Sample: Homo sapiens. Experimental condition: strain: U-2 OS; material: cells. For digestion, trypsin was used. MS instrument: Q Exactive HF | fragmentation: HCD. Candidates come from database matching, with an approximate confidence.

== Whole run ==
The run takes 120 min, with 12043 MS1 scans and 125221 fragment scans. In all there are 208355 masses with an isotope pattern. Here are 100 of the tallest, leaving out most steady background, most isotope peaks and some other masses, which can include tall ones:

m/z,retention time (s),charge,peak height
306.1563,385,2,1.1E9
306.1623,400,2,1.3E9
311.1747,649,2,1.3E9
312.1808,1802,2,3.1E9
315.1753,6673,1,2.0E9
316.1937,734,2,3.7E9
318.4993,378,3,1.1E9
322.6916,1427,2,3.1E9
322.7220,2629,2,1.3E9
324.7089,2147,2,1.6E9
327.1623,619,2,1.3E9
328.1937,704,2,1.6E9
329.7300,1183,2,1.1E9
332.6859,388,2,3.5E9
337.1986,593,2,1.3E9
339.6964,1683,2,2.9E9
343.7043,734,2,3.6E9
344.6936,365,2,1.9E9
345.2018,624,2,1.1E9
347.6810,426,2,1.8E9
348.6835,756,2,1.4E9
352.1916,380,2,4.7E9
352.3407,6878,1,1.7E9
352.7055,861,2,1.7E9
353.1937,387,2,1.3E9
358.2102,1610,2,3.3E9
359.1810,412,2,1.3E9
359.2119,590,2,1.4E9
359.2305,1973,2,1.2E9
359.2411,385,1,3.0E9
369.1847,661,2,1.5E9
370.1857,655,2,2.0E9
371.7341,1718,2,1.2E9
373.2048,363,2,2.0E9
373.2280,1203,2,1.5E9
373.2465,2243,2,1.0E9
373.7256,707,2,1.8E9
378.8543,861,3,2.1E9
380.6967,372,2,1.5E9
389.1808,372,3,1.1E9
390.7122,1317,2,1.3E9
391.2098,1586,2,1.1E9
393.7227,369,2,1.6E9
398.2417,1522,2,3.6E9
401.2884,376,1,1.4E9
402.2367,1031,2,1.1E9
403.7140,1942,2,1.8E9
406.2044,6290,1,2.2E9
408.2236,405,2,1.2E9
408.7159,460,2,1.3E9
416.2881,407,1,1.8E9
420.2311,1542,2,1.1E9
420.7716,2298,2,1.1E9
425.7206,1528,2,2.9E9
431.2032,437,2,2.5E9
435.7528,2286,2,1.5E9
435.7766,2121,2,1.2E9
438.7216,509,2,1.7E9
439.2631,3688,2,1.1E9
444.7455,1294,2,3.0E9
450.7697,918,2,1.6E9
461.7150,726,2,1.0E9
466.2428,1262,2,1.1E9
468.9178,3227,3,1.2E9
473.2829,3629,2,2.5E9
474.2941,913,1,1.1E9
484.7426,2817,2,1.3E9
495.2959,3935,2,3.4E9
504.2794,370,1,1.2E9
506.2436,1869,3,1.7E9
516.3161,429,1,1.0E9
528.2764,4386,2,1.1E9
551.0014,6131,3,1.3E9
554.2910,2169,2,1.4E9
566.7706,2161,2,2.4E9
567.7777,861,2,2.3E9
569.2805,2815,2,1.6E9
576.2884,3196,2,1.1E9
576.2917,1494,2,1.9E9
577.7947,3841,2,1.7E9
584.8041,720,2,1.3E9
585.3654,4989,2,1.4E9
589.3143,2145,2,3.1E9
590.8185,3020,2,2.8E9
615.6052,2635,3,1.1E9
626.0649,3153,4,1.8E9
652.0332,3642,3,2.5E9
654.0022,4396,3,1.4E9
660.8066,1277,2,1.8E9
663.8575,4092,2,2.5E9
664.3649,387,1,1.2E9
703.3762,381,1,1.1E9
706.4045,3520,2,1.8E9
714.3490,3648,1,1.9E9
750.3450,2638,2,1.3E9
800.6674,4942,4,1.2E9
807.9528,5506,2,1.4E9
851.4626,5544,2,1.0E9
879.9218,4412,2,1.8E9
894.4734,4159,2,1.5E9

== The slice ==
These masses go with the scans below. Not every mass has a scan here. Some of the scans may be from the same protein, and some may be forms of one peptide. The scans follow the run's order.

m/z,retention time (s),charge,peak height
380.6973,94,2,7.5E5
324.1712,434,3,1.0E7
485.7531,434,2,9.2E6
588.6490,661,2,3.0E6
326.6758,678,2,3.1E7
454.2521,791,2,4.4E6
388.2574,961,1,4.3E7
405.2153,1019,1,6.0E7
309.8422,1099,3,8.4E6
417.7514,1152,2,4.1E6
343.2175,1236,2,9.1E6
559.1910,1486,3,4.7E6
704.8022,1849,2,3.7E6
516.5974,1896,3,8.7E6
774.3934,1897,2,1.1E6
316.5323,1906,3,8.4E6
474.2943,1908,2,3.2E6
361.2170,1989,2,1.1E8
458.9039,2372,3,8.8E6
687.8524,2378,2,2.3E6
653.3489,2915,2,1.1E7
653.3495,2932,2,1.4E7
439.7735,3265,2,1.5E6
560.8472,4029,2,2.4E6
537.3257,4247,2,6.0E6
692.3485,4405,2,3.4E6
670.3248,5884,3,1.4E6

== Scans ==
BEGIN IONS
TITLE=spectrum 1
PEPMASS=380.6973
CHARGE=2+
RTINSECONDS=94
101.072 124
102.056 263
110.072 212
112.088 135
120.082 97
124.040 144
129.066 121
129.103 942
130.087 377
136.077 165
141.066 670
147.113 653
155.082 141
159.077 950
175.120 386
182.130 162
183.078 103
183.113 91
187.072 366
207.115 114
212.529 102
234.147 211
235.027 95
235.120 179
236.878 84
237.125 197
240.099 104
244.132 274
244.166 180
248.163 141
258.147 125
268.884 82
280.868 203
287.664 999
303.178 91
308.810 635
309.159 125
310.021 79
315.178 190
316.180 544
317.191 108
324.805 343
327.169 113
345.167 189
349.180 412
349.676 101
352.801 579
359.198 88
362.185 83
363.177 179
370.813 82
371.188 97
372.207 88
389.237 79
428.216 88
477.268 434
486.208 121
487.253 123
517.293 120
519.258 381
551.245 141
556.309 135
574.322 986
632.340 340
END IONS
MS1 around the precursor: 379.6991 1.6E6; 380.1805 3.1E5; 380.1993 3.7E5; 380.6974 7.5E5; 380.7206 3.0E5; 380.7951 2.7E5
Best hit: GEPTQTK (confidence 0.80) or another sequence or form (confidence 0.20)
Assigned peaks: y1 = 147.113, y2 = 248.163, y4 = 477.268, y5 = 574.322, y5^2 = 287.664, b2 = 187.072, y1-H2O = 129.103, y1-NH3 = 130.087, y3-NH3 = 359.198, y5-H2O = 556.309, a2 = 159.077, internal PTQ-H2O = 309.159, internal PTQ = 327.169, internal PTQT = 428.216, immonium Q = 101.072, immonium E = 102.056

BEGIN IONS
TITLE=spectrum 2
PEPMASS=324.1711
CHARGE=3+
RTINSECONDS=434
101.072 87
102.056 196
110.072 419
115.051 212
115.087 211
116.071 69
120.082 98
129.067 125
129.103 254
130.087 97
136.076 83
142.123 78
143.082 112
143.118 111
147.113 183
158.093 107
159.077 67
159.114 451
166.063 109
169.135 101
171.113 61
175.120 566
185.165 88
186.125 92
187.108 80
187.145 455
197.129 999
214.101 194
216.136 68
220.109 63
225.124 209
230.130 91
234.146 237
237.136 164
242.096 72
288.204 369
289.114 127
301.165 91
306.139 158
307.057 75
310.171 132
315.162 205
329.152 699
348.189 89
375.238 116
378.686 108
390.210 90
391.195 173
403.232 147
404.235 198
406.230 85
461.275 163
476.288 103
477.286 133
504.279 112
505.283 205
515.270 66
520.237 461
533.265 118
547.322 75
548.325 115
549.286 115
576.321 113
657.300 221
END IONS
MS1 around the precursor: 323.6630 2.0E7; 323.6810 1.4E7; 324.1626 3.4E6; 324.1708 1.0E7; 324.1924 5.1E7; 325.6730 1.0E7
Best hit: TIVHESER (confidence 0.99)
Assigned peaks: y1 = 175.120, y3 = 391.195, y4 = 520.237, y5 = 657.300, y5^2 = 329.152, y6^2 = 378.686, y1-NH3 = 158.093, b2-H2O = 197.129, a2 = 187.145, immonium E = 102.056, immonium H = 110.072

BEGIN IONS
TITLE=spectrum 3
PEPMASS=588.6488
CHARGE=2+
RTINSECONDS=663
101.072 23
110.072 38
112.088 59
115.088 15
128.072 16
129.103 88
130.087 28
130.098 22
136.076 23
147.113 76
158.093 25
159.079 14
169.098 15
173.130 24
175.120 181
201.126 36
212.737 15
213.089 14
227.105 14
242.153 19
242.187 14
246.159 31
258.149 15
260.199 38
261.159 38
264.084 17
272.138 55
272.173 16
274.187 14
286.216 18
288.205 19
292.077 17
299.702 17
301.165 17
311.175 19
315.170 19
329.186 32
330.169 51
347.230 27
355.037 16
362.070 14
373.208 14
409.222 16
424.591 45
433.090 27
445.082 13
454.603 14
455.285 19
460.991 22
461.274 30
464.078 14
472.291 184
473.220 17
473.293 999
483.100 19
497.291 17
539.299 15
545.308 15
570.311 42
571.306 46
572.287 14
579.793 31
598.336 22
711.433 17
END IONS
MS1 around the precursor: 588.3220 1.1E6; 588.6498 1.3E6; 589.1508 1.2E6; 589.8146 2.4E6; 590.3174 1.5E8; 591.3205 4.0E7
Best hit: no reliable match

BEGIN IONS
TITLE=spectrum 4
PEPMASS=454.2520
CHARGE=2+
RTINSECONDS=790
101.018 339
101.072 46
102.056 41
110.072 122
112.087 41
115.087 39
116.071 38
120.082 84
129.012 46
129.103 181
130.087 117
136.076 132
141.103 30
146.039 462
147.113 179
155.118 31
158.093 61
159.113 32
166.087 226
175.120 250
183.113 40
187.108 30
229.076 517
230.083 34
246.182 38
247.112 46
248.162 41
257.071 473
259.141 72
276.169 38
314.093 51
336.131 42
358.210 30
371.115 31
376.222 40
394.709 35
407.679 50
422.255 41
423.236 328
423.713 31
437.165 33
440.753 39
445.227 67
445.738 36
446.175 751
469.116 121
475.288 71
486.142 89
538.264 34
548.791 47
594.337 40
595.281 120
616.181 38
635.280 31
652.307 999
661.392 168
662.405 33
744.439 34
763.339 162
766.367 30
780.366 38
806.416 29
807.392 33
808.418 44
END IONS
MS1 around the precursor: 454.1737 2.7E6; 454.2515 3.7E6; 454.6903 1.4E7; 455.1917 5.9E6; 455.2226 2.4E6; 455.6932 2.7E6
Best hit: VM[+15.9949]SVVQTK (confidence 0.90)
Assigned peaks: y1 = 147.113, y2 = 248.162, y3 = 376.222, y4 = 475.288, y6 = 661.392, y7 = 808.418, b2 = 247.112, y1-H2O = 129.103, y1-NH3 = 130.087, y3-H2O = 358.210, b2-CH4SO = 183.113, parent-CH4SO^2 = 422.255, parent-NH3^2 = 445.738, immonium Q = 101.072

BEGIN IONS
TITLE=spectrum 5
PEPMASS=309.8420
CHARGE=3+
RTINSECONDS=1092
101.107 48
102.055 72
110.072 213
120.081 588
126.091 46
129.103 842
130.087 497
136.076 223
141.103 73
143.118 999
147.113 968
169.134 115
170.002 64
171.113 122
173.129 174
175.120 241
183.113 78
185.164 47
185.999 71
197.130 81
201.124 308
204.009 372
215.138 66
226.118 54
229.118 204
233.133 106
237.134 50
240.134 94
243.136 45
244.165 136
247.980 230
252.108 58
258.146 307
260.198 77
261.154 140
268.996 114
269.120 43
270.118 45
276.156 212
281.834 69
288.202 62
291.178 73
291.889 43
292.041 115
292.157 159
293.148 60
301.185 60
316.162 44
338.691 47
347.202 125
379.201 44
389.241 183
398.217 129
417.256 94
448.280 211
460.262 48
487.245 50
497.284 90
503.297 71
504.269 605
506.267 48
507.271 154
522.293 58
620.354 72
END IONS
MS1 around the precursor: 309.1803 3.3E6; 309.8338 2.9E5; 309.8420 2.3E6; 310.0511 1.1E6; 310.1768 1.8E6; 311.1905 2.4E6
Best hit: GLM[+15.9949]LVHNK (confidence 0.99)
Assigned peaks: y1 = 147.113, y2 = 261.154, y3 = 398.217, y4 = 497.284, y6^2 = 379.201, b2 = 171.113, y1-H2O = 129.103, y1-NH3 = 130.087, a2 = 143.118, immonium K = 101.107, immonium H = 110.072

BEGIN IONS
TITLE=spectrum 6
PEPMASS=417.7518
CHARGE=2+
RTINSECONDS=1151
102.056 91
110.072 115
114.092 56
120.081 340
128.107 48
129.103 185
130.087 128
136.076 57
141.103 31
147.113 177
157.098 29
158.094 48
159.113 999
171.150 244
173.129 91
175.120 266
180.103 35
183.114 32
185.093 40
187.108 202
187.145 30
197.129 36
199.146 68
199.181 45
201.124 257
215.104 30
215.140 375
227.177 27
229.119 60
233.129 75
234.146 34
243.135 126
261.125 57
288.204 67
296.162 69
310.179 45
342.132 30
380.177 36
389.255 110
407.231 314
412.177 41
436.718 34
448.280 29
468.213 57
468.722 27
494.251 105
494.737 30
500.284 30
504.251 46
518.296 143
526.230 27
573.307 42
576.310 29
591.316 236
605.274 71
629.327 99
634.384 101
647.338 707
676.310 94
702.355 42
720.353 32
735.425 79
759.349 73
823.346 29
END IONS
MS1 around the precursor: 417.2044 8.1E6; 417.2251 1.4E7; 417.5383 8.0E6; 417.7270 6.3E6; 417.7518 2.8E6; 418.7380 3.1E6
Best hit: VTSVSTLK (confidence 0.90)
Assigned peaks: y1 = 147.113, y4 = 448.280, y6 = 634.384, y7 = 735.425, b2 = 201.124, y1-H2O = 129.103, y1-NH3 = 130.087, b2-H2O = 183.114, a2 = 173.129

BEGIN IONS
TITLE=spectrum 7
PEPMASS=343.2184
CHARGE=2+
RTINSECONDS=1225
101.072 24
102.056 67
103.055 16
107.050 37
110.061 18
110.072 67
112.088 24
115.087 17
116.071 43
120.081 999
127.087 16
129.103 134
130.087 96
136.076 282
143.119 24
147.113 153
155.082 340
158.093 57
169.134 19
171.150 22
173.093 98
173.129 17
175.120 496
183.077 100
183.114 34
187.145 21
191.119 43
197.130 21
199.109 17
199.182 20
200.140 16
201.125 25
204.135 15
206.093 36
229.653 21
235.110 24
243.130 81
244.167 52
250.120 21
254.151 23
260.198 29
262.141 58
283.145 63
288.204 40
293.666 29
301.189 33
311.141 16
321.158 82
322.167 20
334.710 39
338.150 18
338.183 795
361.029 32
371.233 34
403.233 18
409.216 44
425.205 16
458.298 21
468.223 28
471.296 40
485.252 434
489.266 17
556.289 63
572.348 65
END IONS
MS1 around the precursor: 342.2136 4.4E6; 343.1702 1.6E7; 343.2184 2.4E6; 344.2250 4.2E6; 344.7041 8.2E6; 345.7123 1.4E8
Best hit: LTGIGPK (confidence 0.90)
Assigned peaks: y1 = 147.113, y2 = 244.167, y3 = 301.189, y5 = 471.296, y6 = 572.348, y1-H2O = 129.103, y1-NH3 = 130.087, b2-H2O = 197.130, b3-H2O = 254.151, a2 = 187.145, parent-NH3^2 = 334.710

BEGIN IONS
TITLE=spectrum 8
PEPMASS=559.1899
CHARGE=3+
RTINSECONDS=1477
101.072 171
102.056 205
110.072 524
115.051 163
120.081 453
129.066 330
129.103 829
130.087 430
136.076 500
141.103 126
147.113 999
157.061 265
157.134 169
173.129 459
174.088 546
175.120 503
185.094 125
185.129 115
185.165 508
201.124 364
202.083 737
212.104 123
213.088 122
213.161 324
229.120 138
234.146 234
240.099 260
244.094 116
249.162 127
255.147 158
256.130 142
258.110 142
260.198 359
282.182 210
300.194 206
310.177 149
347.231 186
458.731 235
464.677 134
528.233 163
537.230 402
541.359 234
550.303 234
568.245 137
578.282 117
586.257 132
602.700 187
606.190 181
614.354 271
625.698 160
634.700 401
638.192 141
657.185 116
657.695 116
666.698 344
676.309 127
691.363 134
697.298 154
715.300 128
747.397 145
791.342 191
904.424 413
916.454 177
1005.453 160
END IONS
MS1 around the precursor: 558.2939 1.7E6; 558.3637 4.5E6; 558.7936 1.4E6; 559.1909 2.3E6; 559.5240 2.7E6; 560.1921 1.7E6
Best hit: not identified

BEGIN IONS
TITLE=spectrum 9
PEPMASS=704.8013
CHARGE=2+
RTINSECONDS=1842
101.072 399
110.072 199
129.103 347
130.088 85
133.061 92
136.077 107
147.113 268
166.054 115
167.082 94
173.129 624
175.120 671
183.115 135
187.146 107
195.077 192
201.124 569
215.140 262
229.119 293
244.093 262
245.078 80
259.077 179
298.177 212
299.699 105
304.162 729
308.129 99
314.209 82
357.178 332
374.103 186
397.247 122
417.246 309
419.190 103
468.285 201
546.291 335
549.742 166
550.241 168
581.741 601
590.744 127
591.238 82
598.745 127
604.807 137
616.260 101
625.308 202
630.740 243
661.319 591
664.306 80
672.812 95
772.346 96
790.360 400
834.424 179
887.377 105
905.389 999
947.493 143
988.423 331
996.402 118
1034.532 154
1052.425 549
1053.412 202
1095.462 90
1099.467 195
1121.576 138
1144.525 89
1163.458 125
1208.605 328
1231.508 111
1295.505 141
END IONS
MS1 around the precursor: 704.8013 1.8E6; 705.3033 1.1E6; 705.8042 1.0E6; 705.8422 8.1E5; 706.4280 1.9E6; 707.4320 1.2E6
Best hit: LDQM[+15.9949]DEDELER (confidence 0.99)
Assigned peaks: y1 = 175.120, y2 = 304.162, y3 = 417.246, y4 = 546.291, y5 = 661.319, y6 = 790.360, y7 = 905.389, y8 = 1052.425, y9^2 = 590.744, y10 = 1295.505, b2 = 229.119, b3 = 357.178, y6-H2O = 772.346, y7-H2O = 887.377, y8-CH4SO = 988.423, y9-NH3 = 1163.458, y9-H2O^2 = 581.741, y10-CH4SO = 1231.508, a2 = 201.124, internal DQ = 244.093, internal DE = 245.078, immonium Q = 101.072

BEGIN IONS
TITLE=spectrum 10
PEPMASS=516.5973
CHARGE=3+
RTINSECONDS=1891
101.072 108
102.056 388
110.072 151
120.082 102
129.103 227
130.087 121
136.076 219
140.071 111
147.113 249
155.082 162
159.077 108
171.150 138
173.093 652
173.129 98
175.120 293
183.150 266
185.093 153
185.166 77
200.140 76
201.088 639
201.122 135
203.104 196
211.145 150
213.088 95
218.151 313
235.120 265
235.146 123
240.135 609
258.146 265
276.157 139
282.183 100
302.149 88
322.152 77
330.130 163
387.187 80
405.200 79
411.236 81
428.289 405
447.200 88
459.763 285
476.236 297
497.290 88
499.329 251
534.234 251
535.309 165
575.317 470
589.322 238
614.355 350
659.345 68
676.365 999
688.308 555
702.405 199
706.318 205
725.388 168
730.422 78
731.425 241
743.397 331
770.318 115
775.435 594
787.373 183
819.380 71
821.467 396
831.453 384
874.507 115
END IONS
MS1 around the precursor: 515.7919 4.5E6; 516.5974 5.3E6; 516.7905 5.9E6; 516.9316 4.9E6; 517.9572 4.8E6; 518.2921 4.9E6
Best hit: ETPHSPGVEDAPIAK (confidence 0.99)
Assigned peaks: y1 = 147.113, y2 = 218.151, y4 = 428.289, y5 = 499.329, y6 = 614.355, y7 = 743.397, y13^2 = 659.345, b7 = 706.318, y1-H2O = 129.103, y1-NH3 = 130.087, y2-H2O = 200.140, y2-NH3 = 201.122, y7-H2O = 725.388, b2-H2O = 213.088, b4-H2O = 447.200, b5-H2O = 534.234, b7-H2O = 688.308, b8-H2O = 787.373, a1 = 102.056, a2 = 203.104, internal API = 282.183, internal PHS = 322.152, immonium H = 110.072
Probably co-isolated: AEELLAEEK [z=2] - b2 = 201.088, y2 = 276.157, b3 = 330.130, y3 = 405.200, y4 = 476.236, y5 = 589.322, y6 = 702.405, y7 = 831.453

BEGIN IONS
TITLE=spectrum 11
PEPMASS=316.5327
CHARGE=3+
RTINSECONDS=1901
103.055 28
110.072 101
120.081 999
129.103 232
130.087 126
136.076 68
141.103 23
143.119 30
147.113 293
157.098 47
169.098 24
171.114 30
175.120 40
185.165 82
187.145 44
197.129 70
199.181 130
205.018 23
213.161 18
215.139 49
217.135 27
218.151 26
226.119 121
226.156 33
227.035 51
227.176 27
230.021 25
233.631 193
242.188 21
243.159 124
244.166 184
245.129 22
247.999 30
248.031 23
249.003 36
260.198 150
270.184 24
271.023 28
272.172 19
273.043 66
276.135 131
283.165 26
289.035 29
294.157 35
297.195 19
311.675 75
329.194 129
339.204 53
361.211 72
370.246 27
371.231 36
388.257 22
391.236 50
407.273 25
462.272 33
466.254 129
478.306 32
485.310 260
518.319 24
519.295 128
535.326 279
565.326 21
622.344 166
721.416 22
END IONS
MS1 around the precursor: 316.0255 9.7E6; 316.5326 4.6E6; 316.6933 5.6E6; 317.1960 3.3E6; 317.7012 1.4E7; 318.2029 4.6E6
Best hit: IIWQFIK (confidence 0.90)
Assigned peaks: y1 = 147.113, y2 = 260.198, y3 = 407.273, y4 = 535.326, y5 = 721.416, y5^2 = 361.211, b2 = 227.176, y1-H2O = 129.103, y1-NH3 = 130.087, y2-H2O = 242.188, a2 = 199.181, immonium F = 120.081

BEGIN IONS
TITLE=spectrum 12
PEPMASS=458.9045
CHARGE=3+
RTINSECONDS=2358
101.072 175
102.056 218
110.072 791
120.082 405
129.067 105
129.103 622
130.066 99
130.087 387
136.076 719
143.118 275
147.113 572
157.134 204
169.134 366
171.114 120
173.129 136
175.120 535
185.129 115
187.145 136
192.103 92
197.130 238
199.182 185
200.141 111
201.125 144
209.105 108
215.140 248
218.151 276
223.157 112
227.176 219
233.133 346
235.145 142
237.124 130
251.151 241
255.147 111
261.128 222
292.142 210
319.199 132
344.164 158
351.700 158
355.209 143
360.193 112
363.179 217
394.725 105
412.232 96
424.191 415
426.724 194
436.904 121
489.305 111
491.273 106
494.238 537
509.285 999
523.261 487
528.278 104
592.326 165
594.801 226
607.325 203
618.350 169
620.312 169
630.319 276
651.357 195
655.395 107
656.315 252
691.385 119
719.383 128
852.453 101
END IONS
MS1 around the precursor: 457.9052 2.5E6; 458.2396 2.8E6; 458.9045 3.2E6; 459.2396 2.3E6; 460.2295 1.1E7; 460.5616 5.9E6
Best hit: M[+15.9949]LYVPVM[+15.9949]PGHAK (confidence 0.99)
Assigned peaks: y1 = 147.113, y2 = 218.151, y3 = 355.209, y4 = 412.232, y5 = 509.285, y5^2 = 255.147, y6 = 656.315, y8^2 = 426.724, b2 = 261.128, b3 = 424.191, b4 = 523.261, b5 = 620.312, b6 = 719.383, y1-H2O = 129.103, y1-NH3 = 130.087, y2-H2O = 200.141, y2-NH3 = 201.125, y6-CH4SO = 592.326, y8-CH4SO^2 = 394.725, b2-CH4SO = 197.130, b3-CH4SO = 360.193, a2 = 233.133, a6 = 691.385, internal HA = 209.105, internal PGH = 292.142, internal PVM[+15.9949] = 344.164, internal PGHA = 363.179, immonium H = 110.072, immonium Y = 136.076
Probably co-isolated: HLQDLM[+15.9949]EGLTAK [z=3] - b2 = 251.151, y3 = 319.199, y5 = 489.305, b4 = 494.238, b5 = 607.325, y6 = 618.350

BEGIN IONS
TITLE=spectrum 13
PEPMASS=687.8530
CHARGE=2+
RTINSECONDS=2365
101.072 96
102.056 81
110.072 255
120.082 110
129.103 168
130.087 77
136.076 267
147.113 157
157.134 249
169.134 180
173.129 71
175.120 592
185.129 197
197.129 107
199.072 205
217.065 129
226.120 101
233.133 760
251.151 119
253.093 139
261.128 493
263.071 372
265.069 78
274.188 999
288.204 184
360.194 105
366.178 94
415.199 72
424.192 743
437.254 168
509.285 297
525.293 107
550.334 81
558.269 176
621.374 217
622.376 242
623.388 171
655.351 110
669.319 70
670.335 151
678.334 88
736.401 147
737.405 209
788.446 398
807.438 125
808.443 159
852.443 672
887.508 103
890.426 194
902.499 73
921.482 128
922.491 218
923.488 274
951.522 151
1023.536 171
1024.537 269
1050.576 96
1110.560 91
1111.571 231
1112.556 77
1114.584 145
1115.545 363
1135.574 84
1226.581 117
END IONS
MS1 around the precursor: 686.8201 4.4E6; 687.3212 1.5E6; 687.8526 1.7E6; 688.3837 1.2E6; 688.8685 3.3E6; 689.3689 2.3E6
Same neutral mass as scan 12, at another charge and at about the same time. Shared peaks include that scan's b2, b3, y1 and y5.
Best hit: M[+15.9949]LYVPVM[+15.9949]PGHAK (confidence 0.90)
Assigned peaks: y1 = 147.113, y5 = 509.285, y8 = 852.443, y10 = 1114.584, b2 = 261.128, b3 = 424.192, y1-H2O = 129.103, y1-NH3 = 130.087, y8-CH4SO = 788.446, y9-CH4SO = 887.508, y10-CH4SO = 1050.576, b2-CH4SO = 197.129, b3-CH4SO = 360.194, a2 = 233.133, immonium H = 110.072, immonium Y = 136.076
Probably co-isolated: M[+15.9949]DSTNADALYVR [z=2] - y1 = 175.120, b2 = 263.071, y2 = 274.188, y3 = 437.254, y4 = 550.334, y5 = 621.374, y6 = 736.401, y7 = 807.438, y8 = 921.482

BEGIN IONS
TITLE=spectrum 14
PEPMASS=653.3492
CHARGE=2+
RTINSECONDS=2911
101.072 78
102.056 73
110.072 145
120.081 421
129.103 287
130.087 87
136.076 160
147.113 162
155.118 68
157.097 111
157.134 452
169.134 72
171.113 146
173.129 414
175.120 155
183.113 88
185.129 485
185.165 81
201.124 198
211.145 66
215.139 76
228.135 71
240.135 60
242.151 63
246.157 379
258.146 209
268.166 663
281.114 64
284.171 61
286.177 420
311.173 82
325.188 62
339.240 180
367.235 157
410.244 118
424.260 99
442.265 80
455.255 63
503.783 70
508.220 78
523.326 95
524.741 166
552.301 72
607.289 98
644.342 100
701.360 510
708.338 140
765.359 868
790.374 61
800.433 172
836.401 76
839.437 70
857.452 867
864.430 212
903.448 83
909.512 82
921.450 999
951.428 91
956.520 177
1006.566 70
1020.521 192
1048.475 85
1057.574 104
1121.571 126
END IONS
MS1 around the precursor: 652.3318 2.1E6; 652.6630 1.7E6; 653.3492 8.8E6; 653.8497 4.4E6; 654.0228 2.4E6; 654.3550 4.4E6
Best hit: ALTVGVGTVM[+15.9949]DAR (confidence 0.99)
Assigned peaks: y1 = 175.120, y2 = 246.157, y4 = 508.220, y5 = 607.289, y6 = 708.338, y7 = 765.359, y8 = 864.430, y9 = 921.450, y10 = 1020.521, y11 = 1121.571, b2 = 185.129, b3 = 286.177, b5 = 442.265, y7-CH4SO = 701.360, y8-CH4SO = 800.433, y9-CH4SO = 857.452, y10-CH4SO = 956.520, y11-CH4SO = 1057.574, b3-H2O = 268.166, b4-H2O = 367.235, b5-H2O = 424.260, b6-H2O = 523.326, a2 = 157.134, parent-H2O^2 = 644.342, internal VG-CO = 129.103, internal VG = 157.097, internal TV-CO = 173.129, internal TV-H2O = 183.113, internal TV = 201.124, internal LT = 215.139, internal TVG-H2O = 240.135, internal TVG = 258.146

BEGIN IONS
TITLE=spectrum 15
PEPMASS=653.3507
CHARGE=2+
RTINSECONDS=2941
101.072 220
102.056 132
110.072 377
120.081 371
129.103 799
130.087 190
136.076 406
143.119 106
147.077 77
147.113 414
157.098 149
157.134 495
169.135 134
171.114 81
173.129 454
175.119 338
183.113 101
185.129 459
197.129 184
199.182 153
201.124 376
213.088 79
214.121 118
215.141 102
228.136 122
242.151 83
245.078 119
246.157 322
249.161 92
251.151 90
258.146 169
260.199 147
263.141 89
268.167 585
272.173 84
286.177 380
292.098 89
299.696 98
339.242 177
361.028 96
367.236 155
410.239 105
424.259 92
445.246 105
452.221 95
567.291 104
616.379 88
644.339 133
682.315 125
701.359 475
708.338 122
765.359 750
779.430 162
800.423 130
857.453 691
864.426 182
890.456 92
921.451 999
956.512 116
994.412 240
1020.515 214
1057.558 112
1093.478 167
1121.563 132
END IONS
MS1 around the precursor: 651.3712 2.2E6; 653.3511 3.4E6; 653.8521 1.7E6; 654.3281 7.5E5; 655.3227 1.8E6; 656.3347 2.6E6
Same precursor as scan 14. The peaks in common include scan 14's y1, y2, y6, y7, y8, y9, y10 and y11.
Best hit: ALTVGVGTVM[+15.9949]DAR (confidence 0.99)
Assigned peaks: y1 = 175.119, y2 = 246.157, y6 = 708.338, y7 = 765.359, y8 = 864.426, y9 = 921.451, y10 = 1020.515, y11 = 1121.563, b2 = 185.129, b3 = 286.177, y7-CH4SO = 701.359, y8-CH4SO = 800.423, y9-CH4SO = 857.453, y9-H2O^2 = 452.221, y10-CH4SO = 956.512, b3-H2O = 268.167, b4-H2O = 367.236, b5-H2O = 424.259, a2 = 157.134, parent-H2O^2 = 644.339, internal GVG = 214.121, internal TVG = 258.146

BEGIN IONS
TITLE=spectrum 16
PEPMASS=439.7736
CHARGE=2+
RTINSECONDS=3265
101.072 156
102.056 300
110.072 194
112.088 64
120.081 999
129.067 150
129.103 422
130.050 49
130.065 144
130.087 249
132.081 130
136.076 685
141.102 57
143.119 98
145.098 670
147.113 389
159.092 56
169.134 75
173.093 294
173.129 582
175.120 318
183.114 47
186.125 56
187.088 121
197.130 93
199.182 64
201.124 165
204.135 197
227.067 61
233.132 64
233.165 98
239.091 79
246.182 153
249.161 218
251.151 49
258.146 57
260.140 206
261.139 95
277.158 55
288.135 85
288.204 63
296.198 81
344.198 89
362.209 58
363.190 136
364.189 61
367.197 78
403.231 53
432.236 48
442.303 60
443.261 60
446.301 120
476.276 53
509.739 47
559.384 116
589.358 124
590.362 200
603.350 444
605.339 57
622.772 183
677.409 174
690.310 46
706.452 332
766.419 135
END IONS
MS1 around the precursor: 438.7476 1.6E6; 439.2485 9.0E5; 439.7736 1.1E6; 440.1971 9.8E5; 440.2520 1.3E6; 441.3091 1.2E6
Best hit: TAFLTVVK (confidence 0.99)
Assigned peaks: y1 = 147.113, y2 = 246.182, y4 = 446.301, y5 = 559.384, y6 = 706.452, b2 = 173.093, y1-H2O = 129.103, y1-NH3 = 130.087, a2 = 145.098, internal FLT-H2O = 344.198, internal FLT = 362.209, immonium F = 120.081

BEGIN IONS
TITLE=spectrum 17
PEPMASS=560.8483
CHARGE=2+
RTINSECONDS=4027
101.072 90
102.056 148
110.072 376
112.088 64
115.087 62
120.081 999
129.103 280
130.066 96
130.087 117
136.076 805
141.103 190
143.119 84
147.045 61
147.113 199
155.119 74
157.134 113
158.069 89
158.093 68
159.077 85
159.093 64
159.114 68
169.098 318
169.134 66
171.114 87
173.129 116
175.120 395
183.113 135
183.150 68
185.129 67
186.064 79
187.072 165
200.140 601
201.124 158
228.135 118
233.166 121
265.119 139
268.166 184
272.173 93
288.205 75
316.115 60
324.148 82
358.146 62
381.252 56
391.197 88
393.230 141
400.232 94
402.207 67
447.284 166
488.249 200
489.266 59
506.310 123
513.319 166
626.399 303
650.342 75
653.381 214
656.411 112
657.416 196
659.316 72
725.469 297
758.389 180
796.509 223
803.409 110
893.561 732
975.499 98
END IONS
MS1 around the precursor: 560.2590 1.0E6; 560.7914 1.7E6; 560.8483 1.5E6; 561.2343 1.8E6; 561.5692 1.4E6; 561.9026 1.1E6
Best hit: NLPAVLLQPR (confidence 0.99)
Assigned peaks: y1 = 175.120, y2 = 272.173, y3 = 400.232, y4 = 513.319, y5 = 626.399, y6 = 725.469, y7 = 796.509, y8 = 893.561, y8^2 = 447.284, b2 = 228.135, y1-NH3 = 158.093, a2 = 200.140, internal PAV = 268.166, internal LPAV = 381.252, immonium Q = 101.072, immonium R-NH3 = 112.088

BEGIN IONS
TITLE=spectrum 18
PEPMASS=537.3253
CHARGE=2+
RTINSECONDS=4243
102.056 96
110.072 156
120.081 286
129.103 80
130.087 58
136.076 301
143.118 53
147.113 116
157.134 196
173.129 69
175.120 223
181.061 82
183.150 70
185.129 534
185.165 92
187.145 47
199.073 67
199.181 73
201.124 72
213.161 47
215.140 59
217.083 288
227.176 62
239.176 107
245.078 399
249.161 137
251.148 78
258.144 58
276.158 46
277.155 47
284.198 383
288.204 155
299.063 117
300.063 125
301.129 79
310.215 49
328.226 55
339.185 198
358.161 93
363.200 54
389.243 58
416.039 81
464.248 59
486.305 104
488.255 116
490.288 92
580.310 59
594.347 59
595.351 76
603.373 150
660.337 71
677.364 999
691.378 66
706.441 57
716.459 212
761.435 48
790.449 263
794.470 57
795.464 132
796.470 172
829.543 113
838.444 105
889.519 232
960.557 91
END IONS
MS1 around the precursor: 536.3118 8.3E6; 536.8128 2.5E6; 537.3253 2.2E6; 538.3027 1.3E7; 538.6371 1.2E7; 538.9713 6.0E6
Best hit: LAVLPYELR (confidence 0.99)
Assigned peaks: y1 = 175.120, y2 = 288.204, y4 = 580.310, y5 = 677.364, y5^2 = 339.185, y6 = 790.449, y7 = 889.519, y8 = 960.557, b2 = 185.129, b3 = 284.198, y5-NH3 = 660.337, a2 = 157.134, internal VL-CO = 185.165, internal VL = 213.161, internal VLP = 310.215, immonium E = 102.056, immonium Y = 136.076
Probably co-isolated: EDILYHFNLTTSR [z=3] - b2 = 245.078, b3 = 358.161, y3 = 363.200, y4 = 464.248, y6 = 691.378, y7 = 838.444

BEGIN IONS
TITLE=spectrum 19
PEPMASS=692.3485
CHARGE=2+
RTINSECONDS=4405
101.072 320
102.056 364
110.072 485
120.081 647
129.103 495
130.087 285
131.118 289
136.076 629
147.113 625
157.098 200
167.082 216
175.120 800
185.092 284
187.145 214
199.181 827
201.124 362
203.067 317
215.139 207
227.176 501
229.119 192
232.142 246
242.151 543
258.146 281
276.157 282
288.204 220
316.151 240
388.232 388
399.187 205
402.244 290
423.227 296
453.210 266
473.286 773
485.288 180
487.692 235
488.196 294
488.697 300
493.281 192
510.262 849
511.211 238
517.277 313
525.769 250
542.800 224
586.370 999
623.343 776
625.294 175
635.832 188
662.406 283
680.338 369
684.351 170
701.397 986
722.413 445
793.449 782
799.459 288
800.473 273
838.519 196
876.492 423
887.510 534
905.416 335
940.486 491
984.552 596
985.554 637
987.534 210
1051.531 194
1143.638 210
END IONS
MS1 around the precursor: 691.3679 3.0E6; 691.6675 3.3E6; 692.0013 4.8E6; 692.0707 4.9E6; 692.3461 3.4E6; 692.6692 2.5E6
Best hit: SDLQM[+15.9949]AVLSFEK (confidence 0.99)
Assigned peaks: y1 = 147.113, y2 = 276.157, y3 = 423.227, y4 = 510.262, y5 = 623.343, y6 = 722.413, y7 = 793.449, y8 = 940.486, b2 = 203.067, b3 = 316.151, y1-H2O = 129.103, y1-NH3 = 130.087, y2-H2O = 258.146, y8-CH4SO = 876.492, y9-H2O^2 = 525.769, immonium Q = 101.072, immonium E = 102.056, immonium F = 120.081
Probably co-isolated: HAHLTDTEIM[+15.9949]TLVDETNM[+15.9949]YEGVGR [z=4] - y1 = 175.120, y2 = 232.142, y4 = 388.232, y5 = 517.277, y6 = 680.338, b8 = 905.416

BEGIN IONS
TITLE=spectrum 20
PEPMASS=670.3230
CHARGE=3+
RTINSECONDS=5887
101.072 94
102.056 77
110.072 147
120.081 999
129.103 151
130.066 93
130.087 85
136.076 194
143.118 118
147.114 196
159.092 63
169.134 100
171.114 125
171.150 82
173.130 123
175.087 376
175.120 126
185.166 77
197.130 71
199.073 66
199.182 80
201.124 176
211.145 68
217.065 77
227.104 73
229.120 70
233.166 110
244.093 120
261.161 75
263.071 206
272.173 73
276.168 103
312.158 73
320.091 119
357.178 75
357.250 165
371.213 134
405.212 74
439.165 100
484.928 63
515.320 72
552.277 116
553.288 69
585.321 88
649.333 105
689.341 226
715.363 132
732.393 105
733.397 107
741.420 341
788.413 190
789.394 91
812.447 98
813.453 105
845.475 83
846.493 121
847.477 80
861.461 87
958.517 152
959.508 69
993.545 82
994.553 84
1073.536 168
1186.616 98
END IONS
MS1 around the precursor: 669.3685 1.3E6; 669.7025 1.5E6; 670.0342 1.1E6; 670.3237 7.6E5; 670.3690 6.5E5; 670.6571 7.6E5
Best hit: M[+15.9949]N[+0.9840]GFIDQIDGIVHFETR (confidence 0.99)
Assigned peaks: y1 = 175.120, y2 = 276.168, y3 = 405.212, y4 = 552.277, y5 = 689.341, y6 = 788.413, y8 = 958.517, y9 = 1073.536, y10 = 1186.616, y12^2 = 715.363, b2 = 263.071, b3 = 320.091, y11-NH3^2 = 649.333, b2-CH4SO = 199.073, internal IDQ = 357.178, immonium Q = 101.072, immonium E = 102.056, immonium H = 110.072, immonium F = 120.081

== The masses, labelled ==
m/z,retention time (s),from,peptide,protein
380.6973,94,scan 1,GEPTQTK (uncertain),"LIMA1, if the peptide is right"
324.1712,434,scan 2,TIVHESER,COPS4
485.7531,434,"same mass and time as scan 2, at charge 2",TIVHESER,COPS4
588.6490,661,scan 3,no label,-
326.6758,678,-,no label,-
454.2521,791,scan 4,VM[+15.9949]SVVQTK,HCFC1
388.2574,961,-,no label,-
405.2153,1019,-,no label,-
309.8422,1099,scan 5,GLM[+15.9949]LVHNK,GNPDA1
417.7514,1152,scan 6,VTSVSTLK,HSF1
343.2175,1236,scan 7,LTGIGPK,CAMSAP2
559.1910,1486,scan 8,no label,-
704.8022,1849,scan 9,LDQM[+15.9949]DEDELER,TXNDC9
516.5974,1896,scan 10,ETPHSPGVEDAPIAK,LIMA1
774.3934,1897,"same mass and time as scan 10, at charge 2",ETPHSPGVEDAPIAK,LIMA1
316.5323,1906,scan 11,IIWQFIK,IDH2
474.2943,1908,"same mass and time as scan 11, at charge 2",IIWQFIK,IDH2
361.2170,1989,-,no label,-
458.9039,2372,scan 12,M[+15.9949]LYVPVM[+15.9949]PGHAK,UBA6
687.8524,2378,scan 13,M[+15.9949]LYVPVM[+15.9949]PGHAK,UBA6
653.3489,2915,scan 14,ALTVGVGTVM[+15.9949]DAR,GNPDA1 (or a close relative)
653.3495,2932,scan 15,ALTVGVGTVM[+15.9949]DAR,GNPDA1 (or a close relative)
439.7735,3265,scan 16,TAFLTVVK,CAMSAP2
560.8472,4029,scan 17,NLPAVLLQPR,HCFC1
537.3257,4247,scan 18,LAVLPYELR,NOB1
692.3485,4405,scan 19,SDLQM[+15.9949]AVLSFEK,UBA6
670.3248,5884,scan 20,M[+15.9949]N[+0.9840]GFIDQIDGIVHFETR,COPS4

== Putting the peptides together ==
- Scans 2 and 20: 2 peptides of COP9 signalosome complex subunit 4 (COPS4, Q9BT78). These scans cover residues 215-222 and 348-364 of its 406 residues.
- Scans 4 and 17: 2 peptides of Host cell factor 1 (HCFC1, P51610). These scans cover residues 9-18 and 683-690 of its 2035 residues.
- Scans 5, 14 and 15: 2 peptides of Glucosamine-6-phosphate deaminase 1 (GNPDA1, P46926). These scans cover residues 185-197 and 257-264 of its 289 residues. 1 of the peptides could also come from a close relative.
- Scans 7 and 16: 2 peptides of Calmodulin-regulated spectrin-associated protein 2 (CAMSAP2, Q08AD1). These scans cover residues 796-803 and 1425-1431 of its 1489 residues.
- Scans 12, 13 and 19: 2 peptides of Ubiquitin-like modifier-activating enzyme 6 (UBA6, A0AVT1). These scans cover residues 840-851 and 992-1003 of its 1052 residues.